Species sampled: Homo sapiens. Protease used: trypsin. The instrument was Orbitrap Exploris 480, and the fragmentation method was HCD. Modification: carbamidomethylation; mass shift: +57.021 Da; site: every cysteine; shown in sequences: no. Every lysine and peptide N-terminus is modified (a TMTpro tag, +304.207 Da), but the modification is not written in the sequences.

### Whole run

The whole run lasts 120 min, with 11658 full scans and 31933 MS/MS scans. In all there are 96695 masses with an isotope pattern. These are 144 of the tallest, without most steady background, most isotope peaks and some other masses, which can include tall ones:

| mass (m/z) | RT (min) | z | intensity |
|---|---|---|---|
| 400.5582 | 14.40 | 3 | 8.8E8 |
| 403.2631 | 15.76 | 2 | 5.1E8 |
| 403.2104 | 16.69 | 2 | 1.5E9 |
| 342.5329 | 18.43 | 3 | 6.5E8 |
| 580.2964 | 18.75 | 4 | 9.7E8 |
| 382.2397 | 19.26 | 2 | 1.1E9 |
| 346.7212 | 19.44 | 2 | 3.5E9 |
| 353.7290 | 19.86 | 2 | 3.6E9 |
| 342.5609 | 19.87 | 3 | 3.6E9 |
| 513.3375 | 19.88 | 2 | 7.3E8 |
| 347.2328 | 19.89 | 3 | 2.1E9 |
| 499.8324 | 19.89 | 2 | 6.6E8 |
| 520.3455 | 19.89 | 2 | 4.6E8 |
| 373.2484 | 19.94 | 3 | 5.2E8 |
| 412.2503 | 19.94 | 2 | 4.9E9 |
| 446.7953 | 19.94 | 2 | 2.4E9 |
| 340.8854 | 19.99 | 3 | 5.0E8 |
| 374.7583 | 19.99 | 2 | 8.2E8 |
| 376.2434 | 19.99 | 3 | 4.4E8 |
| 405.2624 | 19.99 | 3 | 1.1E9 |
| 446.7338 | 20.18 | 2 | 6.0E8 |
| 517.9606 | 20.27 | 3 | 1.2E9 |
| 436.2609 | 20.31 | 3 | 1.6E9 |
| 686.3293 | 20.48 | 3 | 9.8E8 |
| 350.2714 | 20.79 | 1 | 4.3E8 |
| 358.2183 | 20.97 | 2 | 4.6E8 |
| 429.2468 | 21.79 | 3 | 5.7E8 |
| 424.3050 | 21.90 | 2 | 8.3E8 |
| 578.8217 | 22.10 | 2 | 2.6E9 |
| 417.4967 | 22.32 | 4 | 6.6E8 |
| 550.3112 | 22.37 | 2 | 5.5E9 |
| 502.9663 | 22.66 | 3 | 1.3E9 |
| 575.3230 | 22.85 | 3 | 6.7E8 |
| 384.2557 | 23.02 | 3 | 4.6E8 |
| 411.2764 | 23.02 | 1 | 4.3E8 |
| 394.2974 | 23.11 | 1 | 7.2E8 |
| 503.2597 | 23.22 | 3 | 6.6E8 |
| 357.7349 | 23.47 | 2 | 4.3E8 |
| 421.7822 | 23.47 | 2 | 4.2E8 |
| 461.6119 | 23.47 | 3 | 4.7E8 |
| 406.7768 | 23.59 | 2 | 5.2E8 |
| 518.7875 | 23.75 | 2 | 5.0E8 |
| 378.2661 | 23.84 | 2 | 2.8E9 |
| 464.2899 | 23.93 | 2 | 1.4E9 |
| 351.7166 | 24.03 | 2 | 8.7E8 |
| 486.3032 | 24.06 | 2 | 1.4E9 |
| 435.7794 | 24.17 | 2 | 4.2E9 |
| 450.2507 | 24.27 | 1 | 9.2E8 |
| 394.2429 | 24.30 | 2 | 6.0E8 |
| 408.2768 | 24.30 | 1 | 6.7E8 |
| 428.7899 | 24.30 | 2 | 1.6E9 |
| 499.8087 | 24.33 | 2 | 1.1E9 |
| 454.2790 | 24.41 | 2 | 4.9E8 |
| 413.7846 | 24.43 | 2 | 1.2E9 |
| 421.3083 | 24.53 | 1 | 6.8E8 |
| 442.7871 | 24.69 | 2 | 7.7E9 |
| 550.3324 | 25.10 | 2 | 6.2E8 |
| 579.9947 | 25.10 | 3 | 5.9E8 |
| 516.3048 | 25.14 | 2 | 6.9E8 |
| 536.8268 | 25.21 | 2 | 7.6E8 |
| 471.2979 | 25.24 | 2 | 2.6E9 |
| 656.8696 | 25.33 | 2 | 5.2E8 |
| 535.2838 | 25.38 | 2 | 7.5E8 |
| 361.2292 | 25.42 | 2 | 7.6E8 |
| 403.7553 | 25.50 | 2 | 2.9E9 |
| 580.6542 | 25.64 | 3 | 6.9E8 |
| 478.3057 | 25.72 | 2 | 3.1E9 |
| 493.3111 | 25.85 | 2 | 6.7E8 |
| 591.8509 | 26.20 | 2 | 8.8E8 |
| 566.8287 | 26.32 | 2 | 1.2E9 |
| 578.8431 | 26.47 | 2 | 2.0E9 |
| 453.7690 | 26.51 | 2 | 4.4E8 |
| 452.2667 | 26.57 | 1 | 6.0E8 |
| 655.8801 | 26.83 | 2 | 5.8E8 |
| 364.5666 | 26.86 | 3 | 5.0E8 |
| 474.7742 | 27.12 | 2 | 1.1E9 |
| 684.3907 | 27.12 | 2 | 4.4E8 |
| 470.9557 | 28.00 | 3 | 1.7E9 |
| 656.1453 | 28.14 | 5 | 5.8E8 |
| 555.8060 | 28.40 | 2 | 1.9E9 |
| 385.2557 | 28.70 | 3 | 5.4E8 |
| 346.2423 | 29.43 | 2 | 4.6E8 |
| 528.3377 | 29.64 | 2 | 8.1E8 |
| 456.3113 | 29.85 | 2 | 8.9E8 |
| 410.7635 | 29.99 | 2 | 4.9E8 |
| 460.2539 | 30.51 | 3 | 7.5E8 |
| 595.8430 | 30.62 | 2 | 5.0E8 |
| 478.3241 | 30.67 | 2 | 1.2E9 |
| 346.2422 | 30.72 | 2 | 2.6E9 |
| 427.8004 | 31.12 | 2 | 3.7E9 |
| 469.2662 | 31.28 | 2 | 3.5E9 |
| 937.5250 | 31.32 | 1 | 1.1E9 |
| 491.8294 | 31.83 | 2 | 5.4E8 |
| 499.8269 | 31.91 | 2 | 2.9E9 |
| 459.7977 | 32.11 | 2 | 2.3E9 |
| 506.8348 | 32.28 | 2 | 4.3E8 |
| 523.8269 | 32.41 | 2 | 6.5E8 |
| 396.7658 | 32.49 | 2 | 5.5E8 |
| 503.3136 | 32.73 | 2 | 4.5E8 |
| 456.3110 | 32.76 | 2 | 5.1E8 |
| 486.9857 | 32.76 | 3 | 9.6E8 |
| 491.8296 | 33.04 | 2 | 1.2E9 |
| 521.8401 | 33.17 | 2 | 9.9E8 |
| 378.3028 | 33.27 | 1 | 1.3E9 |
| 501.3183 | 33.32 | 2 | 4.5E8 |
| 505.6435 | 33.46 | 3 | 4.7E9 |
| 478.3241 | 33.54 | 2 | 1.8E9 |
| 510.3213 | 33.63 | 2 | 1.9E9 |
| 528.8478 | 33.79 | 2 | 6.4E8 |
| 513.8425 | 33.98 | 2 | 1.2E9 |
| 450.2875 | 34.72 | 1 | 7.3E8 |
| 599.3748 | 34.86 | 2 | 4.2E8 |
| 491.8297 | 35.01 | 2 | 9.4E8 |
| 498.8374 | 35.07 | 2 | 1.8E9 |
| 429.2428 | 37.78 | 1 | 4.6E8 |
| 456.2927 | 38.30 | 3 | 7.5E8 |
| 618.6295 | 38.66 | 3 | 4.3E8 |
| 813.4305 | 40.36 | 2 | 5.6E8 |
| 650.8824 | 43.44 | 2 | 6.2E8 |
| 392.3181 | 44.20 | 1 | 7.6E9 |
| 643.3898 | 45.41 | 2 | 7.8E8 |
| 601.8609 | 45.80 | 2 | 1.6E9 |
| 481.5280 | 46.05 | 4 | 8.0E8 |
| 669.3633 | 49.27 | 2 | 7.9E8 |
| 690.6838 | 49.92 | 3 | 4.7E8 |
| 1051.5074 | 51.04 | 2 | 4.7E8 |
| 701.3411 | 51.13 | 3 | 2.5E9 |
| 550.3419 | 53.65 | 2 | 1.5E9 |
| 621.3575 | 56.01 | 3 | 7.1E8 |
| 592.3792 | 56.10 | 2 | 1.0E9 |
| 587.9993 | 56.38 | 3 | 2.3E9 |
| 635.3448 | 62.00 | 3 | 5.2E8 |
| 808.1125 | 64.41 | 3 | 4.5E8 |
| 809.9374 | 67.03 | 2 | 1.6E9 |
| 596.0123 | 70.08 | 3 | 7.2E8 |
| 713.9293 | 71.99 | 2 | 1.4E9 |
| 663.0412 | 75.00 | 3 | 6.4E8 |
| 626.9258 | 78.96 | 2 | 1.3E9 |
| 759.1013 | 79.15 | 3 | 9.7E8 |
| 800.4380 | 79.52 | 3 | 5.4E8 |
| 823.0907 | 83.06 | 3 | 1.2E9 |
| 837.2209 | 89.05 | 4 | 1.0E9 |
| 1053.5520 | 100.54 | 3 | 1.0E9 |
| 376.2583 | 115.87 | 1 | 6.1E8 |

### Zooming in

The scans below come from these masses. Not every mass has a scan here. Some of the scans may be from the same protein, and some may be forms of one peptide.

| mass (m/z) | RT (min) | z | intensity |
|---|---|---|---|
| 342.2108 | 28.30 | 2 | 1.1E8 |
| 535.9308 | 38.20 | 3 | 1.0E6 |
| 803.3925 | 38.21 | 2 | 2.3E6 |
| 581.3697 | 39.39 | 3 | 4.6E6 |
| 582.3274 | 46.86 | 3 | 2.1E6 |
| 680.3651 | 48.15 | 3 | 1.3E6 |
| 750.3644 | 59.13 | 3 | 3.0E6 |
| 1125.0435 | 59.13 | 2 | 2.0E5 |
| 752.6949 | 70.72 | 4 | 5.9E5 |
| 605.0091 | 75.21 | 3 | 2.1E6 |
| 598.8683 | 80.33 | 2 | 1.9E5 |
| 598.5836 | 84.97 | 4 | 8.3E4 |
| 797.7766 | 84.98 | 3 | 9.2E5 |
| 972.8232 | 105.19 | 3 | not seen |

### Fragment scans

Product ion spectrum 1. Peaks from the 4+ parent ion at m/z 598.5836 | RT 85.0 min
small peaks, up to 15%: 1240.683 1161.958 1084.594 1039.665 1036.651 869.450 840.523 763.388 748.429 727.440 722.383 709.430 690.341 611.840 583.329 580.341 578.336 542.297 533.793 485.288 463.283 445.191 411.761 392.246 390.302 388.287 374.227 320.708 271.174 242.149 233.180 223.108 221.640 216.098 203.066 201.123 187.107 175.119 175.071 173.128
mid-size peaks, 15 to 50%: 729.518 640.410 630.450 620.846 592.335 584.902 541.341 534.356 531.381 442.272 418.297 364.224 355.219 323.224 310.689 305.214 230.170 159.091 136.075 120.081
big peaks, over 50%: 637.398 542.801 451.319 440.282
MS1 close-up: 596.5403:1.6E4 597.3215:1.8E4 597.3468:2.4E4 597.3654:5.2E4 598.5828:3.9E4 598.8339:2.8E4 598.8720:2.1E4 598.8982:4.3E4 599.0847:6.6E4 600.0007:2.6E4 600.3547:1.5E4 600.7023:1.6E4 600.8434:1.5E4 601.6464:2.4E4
Peak annotations:
  451.319 y1
  637.398 y2
  442.272 b1
  221.640 b1²⁺
  541.341 b2
  271.174 b2²⁺
  640.410 b3
  320.708 b3²⁺
  727.440 b4
  364.224 b4²⁺
  840.523 b5
  485.288 b6²⁺
  1084.594 b7
  542.801 b7²⁺
  592.335 b8²⁺
  1240.683 b9
  620.846 b9²⁺
  310.689 y2-NH3²⁺
  748.429 y3-NH3
  709.430 b4-H2O
  355.219 b4-H2O²⁺
  411.761 b5-H2O²⁺
  533.793 b7-H2O²⁺
  583.329 b8-H2O²⁺
  611.840 b9-H2O²⁺
  869.450 b14-NH3²⁺
  173.128 SL-CO internal
  175.071 DS-CO internal
  187.107 VS internal
  201.123 SL internal
  203.066 DS internal
  216.098 SQ internal
  242.149 GLA internal
  445.191 SLED internal
  159.091 Imm-W
  305.214 whole tag
Rank 1: HVVSLEDVGLADSQWK
Estimated confidence: high, 99%

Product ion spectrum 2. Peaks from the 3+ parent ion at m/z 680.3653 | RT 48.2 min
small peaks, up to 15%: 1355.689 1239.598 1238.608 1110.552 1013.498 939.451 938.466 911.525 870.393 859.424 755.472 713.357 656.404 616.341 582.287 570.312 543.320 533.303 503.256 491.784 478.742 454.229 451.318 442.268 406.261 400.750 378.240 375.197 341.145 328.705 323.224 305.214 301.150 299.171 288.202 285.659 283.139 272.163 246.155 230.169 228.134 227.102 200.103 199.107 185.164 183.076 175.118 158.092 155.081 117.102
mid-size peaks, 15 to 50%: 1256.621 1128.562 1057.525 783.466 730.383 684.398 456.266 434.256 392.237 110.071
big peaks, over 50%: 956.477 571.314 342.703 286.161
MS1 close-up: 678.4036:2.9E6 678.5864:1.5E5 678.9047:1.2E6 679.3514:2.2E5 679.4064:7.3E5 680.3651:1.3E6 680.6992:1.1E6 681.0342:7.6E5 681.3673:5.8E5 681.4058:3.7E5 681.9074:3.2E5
Peak annotations:
  175.118 y1
  246.155 y2
  375.197 y3
  503.256 y4
  616.341 y5
  730.383 y6
  859.424 y7
  956.477 y8
  478.742 y8²⁺
  1057.525 y9
  1128.562 y10
  1256.621 y11
  1355.689 y12
  434.256 b1
  571.314 b2
  286.161 b2²⁺
  684.398 b3
  342.703 b3²⁺
  783.466 b4
  392.237 b4²⁺
  911.525 b5
  456.266 b5²⁺
  491.784 b6²⁺
  158.092 y1-NH3
  713.357 y6-NH3
  938.466 y8-H2O
  939.451 y8-NH3
  1110.552 y10-H2O
  1238.608 y11-H2O
  1239.598 y11-NH3
  533.303 b7-H2O²⁺
  406.261 a1
  543.320 a2
  656.404 a3
  755.472 a4
  199.107 TP internal
  200.103 QA internal
  227.102 PE internal
  228.134 VQ internal
  283.139 QAT-H2O internal
  299.171 VQA internal
  301.150 QAT internal
  341.145 PEN internal
  454.229 PENL internal
  582.287 PENLQ internal
  110.071 Imm-H
  305.214 whole tag
Rank 1: EHLVQATPENLQEAR
Estimated confidence: high, 99%

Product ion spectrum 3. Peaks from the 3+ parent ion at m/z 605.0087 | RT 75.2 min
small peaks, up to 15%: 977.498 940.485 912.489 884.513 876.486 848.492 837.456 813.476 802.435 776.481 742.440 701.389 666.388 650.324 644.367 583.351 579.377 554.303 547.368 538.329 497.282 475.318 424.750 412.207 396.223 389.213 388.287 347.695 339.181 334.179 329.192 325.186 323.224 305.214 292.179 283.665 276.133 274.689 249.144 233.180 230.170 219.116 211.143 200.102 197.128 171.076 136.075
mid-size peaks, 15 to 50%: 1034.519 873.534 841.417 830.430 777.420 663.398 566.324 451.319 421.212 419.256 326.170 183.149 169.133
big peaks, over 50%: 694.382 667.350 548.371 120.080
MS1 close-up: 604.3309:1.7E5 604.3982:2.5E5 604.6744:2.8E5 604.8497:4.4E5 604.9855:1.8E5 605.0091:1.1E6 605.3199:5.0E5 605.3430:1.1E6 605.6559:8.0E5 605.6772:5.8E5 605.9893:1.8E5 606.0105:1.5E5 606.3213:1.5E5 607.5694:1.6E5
Peak annotations:
  451.319 y1
  548.371 y2
  274.689 y2²⁺
  663.398 y3
  776.481 y4
  873.534 y5
  419.256 b1
  566.324 b2
  694.382 b3
  841.417 b4
  940.485 b5
  777.420 b4-CH4SO
  876.486 b5-CH4SO
  538.329 a2
  666.388 a3
  912.489 a5
  169.133 VP-CO internal
  183.149 PL-CO internal
  197.128 VP internal
  211.143 PL internal
  276.133 FQ internal
  326.170 PLD internal
  120.080 Imm-F
  305.214 whole tag
Rank 1: NFQM[Oxidation]VPLDPK
Estimated confidence: high, 99%

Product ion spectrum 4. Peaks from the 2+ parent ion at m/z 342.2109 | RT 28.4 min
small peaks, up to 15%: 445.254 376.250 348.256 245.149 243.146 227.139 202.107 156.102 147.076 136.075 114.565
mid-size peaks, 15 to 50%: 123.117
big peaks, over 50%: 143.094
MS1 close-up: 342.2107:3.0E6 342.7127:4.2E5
Peak annotations: -
Rank 1: no reliable match

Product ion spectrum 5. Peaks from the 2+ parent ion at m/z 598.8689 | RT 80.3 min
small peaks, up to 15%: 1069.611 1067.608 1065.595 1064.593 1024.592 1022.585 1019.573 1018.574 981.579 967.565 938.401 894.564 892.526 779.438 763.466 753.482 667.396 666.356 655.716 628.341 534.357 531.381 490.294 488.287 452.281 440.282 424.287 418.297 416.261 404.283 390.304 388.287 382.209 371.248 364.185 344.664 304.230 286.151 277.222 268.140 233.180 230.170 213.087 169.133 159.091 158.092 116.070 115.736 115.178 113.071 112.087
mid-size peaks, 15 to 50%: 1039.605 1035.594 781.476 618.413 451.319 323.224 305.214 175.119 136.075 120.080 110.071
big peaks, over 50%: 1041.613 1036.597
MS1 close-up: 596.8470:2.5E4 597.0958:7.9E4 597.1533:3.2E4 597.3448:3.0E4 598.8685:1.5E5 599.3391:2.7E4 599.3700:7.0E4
Peak annotations:
  175.119 y1
  416.261 y3
  666.356 y5
  779.438 y6
  418.297 b1
  531.381 b2
  618.413 b3
  781.476 b4
  894.564 b5
  158.092 y1-NH3
  286.151 y2-NH3
  763.466 b4-H2O
  390.304 a1
  753.482 a4
  364.185 LSY internal
  112.087 Imm-R-NH3
  136.075 Imm-Y
  305.214 whole tag
Rank 1: LLSYIQR
Estimated confidence: high, 98%

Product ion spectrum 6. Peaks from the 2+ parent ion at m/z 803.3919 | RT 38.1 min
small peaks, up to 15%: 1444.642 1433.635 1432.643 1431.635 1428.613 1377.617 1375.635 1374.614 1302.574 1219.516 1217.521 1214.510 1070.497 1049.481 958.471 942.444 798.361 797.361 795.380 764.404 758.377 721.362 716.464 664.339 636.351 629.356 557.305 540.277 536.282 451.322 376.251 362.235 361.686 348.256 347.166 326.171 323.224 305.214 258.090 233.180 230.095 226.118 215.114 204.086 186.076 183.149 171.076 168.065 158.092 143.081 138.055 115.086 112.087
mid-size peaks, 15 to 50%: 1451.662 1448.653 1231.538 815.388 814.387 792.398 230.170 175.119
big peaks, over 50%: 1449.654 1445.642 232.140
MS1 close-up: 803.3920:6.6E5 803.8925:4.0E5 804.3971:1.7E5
Peak annotations:
  175.119 y1
  232.140 y2
  347.166 y3
  557.305 y5
  814.387 y7
  942.444 y9
  1070.497 y10
  376.251 b1
  536.282 b2
  664.339 b3
  721.362 b4
  792.398 b5
  1049.481 b7
  158.092 y1-NH3
  215.114 y2-NH3
  540.277 y5-NH3
  797.361 y7-NH3
  348.256 a1
  636.351 a3
  764.404 a5
  226.118 GAP internal
  326.171 PID internal
  112.087 Imm-R-NH3
  305.214 whole tag
Rank 1: ACQGAPCPIDGR
Estimated confidence: high, 99%

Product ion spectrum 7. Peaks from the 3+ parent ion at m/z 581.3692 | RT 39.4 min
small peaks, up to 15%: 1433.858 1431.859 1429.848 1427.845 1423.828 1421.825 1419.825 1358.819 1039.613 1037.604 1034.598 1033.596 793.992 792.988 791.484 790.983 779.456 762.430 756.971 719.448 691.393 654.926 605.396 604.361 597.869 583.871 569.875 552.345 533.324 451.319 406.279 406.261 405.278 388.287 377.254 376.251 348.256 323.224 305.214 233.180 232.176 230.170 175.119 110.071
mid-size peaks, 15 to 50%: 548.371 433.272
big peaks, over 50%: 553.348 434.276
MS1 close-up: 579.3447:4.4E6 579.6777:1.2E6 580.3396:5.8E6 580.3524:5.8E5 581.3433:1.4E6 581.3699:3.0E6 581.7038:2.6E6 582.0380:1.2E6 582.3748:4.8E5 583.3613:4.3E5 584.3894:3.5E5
Peak annotations:
  451.319 y1
  548.371 y2
  569.875 y5²⁺
  605.396 y6²⁺
  654.926 y7²⁺
  533.324 b2
  604.361 b3
  691.393 b4
  762.430 b5
  597.869 b6²⁺
  406.261 a1
  305.214 whole tag
Rank 1: EVASAKPK
Estimated confidence: fairly high, 90%

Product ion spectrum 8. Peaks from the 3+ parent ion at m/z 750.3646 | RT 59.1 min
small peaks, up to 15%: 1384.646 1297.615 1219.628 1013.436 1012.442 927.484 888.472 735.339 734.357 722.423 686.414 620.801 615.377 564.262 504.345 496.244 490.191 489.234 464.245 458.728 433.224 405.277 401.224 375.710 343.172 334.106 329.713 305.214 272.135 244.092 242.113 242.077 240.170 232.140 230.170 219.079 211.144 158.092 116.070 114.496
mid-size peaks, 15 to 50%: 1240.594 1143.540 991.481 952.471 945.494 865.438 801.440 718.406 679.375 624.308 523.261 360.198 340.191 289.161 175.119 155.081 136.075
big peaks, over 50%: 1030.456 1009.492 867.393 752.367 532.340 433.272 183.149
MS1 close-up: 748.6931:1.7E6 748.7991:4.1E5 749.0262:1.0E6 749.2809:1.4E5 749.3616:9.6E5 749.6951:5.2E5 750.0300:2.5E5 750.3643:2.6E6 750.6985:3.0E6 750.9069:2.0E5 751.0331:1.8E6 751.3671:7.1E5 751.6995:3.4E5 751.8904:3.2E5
Peak annotations:
  175.119 y1
  232.140 y2
  289.161 y3
  360.198 y4
  523.261 y5
  624.308 y6
  752.367 y7
  867.393 y8
  1030.456 y9
  1143.540 y10
  1240.594 y11
  620.801 y11²⁺
  1297.615 y12
  1384.646 y13
  433.272 b1
  532.340 b2
  679.375 b3
  865.438 b5
  952.471 b6
  1009.492 b7
  1219.628 b9
  158.092 y1-NH3
  272.135 y3-NH3
  343.172 y4-NH3
  734.357 y7-H2O
  735.339 y7-NH3
  1012.442 y9-H2O
  1013.436 y9-NH3
  615.377 b3-CH4SO
  686.414 b4-CH4SO
  801.440 b5-CH4SO
  888.472 b6-CH4SO
  945.494 b7-CH4SO
  991.481 b7-H2O
  405.277 a1
  504.345 a2
  155.081 GP internal
  183.149 PI-CO internal
  211.144 PI internal
  219.079 M[Oxidation]A internal
  242.113 SGP internal
  244.092 DQ internal
  334.106 M[Oxidation]AD internal
  489.234 PIYD internal
  136.075 Imm-Y
  305.214 whole tag
Rank 1: QVM[Oxidation]ADSGPIYDQTYAGGR
Estimated confidence: high, 99%

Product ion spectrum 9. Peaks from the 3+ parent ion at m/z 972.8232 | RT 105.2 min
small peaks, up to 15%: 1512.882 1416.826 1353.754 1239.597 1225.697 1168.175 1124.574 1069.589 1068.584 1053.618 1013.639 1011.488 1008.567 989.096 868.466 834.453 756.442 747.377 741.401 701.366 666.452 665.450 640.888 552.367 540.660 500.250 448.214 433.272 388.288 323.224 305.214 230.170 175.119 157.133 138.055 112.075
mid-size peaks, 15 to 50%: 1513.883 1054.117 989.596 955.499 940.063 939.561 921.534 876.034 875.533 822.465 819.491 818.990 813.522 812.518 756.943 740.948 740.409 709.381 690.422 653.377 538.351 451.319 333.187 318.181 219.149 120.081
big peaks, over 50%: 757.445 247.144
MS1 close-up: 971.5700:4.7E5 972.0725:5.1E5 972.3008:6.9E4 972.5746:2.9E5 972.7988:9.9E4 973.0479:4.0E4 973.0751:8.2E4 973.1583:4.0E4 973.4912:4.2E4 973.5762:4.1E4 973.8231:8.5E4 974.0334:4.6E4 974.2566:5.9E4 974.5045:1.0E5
Peak annotations:
  175.119 y1
  333.187 y3
  448.214 y4
  747.377 y6
  1011.488 y8
  1124.574 y9
  1239.597 y10
  433.272 b1
  709.381 b3
  822.465 b4
  921.534 b5
  1008.567 b6
  120.081 Imm-F
  305.214 whole tag
Rank 1: QFEIVSN[Deamidated]GPADTLDLTYWIDGTR
Estimated confidence: fairly high, 90%

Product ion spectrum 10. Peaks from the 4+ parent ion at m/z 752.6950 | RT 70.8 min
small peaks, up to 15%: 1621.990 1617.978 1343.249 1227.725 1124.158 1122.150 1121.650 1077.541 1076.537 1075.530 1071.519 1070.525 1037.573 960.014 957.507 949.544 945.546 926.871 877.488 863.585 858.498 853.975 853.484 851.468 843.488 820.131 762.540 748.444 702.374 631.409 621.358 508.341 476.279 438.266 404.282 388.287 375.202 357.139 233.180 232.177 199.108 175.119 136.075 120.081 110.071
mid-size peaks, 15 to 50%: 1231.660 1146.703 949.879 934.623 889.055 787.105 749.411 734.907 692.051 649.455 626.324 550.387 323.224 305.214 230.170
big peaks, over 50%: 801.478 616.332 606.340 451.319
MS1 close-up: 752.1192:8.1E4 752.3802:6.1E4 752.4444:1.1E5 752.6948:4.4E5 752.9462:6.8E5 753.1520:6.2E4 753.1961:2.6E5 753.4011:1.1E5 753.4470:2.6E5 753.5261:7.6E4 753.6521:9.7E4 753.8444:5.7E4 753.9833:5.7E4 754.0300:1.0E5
Peak annotations:
  451.319 y1
  550.387 y2
  649.455 y3
  762.540 y4
  863.585 y5
  934.623 y6
  1146.703 y8
  889.055 y11²⁺
  801.478 y17³⁺
  404.282 b1
  606.340 b3
  438.266 b5²⁺
  1231.660 b9
  616.332 b9²⁺
  621.358 b12³⁺
  1037.573 b14²⁺
  692.051 b14³⁺
  749.411 b16³⁺
  787.105 b17³⁺
  820.131 b18³⁺
  858.498 b5-NH3
  748.444 p-NH3⁴⁺
  199.108 PT internal
  357.139 PGSD internal
  631.409 PTK internal
  843.488 PTKPD internal
  305.214 whole tag
Rank 1: VSDIRPGSDPTKPDATLVVK
Estimated confidence: high, 99%

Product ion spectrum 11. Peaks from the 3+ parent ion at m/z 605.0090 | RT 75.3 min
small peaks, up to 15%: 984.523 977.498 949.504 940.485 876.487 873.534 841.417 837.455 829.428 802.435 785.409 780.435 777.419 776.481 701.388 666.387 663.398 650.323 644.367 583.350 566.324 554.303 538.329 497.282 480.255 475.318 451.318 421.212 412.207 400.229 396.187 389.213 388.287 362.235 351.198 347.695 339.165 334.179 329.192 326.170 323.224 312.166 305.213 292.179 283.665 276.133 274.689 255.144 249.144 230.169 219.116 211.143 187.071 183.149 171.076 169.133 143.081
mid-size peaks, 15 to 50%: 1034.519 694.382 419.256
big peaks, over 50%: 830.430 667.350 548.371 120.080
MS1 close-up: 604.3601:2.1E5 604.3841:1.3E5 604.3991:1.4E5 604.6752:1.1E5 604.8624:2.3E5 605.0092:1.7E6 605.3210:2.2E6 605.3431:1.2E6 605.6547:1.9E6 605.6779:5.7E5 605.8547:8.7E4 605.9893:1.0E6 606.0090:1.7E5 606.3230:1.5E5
The same precursor as scan 3 and at about the same time. Shared peaks include scan 3's b4, b5, y1, y2, y2²⁺, y3, y4 and y5.
Peak annotations:
  451.318 y1
  548.371 y2
  274.689 y2²⁺
  663.398 y3
  776.481 y4
  873.534 y5
  419.256 b1
  566.324 b2
  694.382 b3
  841.417 b4
  940.485 b5
  777.419 b4-CH4SO
  876.487 b5-CH4SO
  538.329 a2
  666.387 a3
  326.170 PLD internal
  120.080 Imm-F
  305.213 whole tag
Rank 1: NFQM[Oxidation]VPLDPK
Estimated confidence: high, 99%

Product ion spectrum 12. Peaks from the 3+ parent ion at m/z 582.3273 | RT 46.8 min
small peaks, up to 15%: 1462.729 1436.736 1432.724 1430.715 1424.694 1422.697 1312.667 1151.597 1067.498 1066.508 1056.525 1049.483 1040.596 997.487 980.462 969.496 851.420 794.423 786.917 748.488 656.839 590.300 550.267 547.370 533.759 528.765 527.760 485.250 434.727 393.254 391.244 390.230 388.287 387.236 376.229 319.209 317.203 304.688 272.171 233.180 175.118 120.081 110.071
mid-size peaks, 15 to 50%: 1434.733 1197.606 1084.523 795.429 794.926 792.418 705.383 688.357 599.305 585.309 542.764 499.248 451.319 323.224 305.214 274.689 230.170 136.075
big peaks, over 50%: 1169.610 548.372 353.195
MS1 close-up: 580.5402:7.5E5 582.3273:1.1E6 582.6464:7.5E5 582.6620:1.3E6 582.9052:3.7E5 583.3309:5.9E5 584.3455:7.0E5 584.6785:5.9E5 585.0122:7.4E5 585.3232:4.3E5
Peak annotations:
  451.319 y1
  548.372 y2
  274.689 y2²⁺
  748.488 y4
  1040.596 y6
  705.383 b3
  353.195 b3²⁺
  434.727 b4²⁺
  997.487 b5
  499.248 b5²⁺
  1084.523 b6
  542.764 b6²⁺
  1197.606 b7
  599.305 b7²⁺
  688.357 b3-NH3
  851.420 b4-NH3
  980.462 b5-NH3
  1066.508 b6-H2O
  1067.498 b6-NH3
  533.759 b6-H2O²⁺
  590.300 b7-H2O²⁺
  969.496 a5
  1056.525 a6
  1169.610 a7
  136.075 Imm-Y
  305.214 whole tag
Rank 1: REDYESLPK
Estimated confidence: high, 99%

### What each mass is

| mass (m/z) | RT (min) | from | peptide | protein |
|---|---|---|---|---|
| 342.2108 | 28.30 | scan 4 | unknown | - |
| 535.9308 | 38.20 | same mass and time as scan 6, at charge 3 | ACQGAPCPIDGR | THBS2 |
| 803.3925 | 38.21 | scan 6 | ACQGAPCPIDGR | THBS2 |
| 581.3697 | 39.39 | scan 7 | EVASAKPK | SAMHD1 |
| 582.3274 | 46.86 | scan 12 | REDYESLPK | SAMHD1 |
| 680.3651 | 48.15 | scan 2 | EHLVQATPENLQEAR | ITIH3 |
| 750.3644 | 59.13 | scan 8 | QVM[Oxidation]ADSGPIYDQTYAGGR | THBS2 |
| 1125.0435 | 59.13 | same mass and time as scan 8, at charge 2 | QVM[Oxidation]ADSGPIYDQTYAGGR | THBS2 |
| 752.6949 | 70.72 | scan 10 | VSDIRPGSDPTKPDATLVVK | ITIH3 |
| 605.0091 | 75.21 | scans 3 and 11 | NFQM[Oxidation]VPLDPK | THBS2 |
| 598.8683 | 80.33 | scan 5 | LLSYIQR | SAMHD1 |
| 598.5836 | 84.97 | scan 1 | HVVSLEDVGLADSQWK | THBS2 |
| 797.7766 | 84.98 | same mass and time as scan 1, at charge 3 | HVVSLEDVGLADSQWK | THBS2 |
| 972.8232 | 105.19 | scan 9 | QFEIVSN[Deamidated]GPADTLDLTYWIDGTR | THBS2 |

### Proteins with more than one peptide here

- Scans 1, 3, 6, 8, 9 and 11: 5 peptides of Thrombospondin-2 (THBS2, P35442). These scans cover residues 112-150, 485-496, 961-970 and 1132-1149 of its 1172 residues.
- Scans 2 and 10: 2 peptides of Inter-alpha-trypsin inhibitor heavy chain H3 (ITIH3, Q06033). These scans cover residues 334-348 and 821-840 of its 890 residues.
- Scans 5, 7 and 12: 3 peptides of Deoxynucleoside triphosphate triphosphohydrolase SAMHD1 (SAMHD1, Q9Y3Z3). These scans cover residues 100-106 and 470-486 of its 626 residues.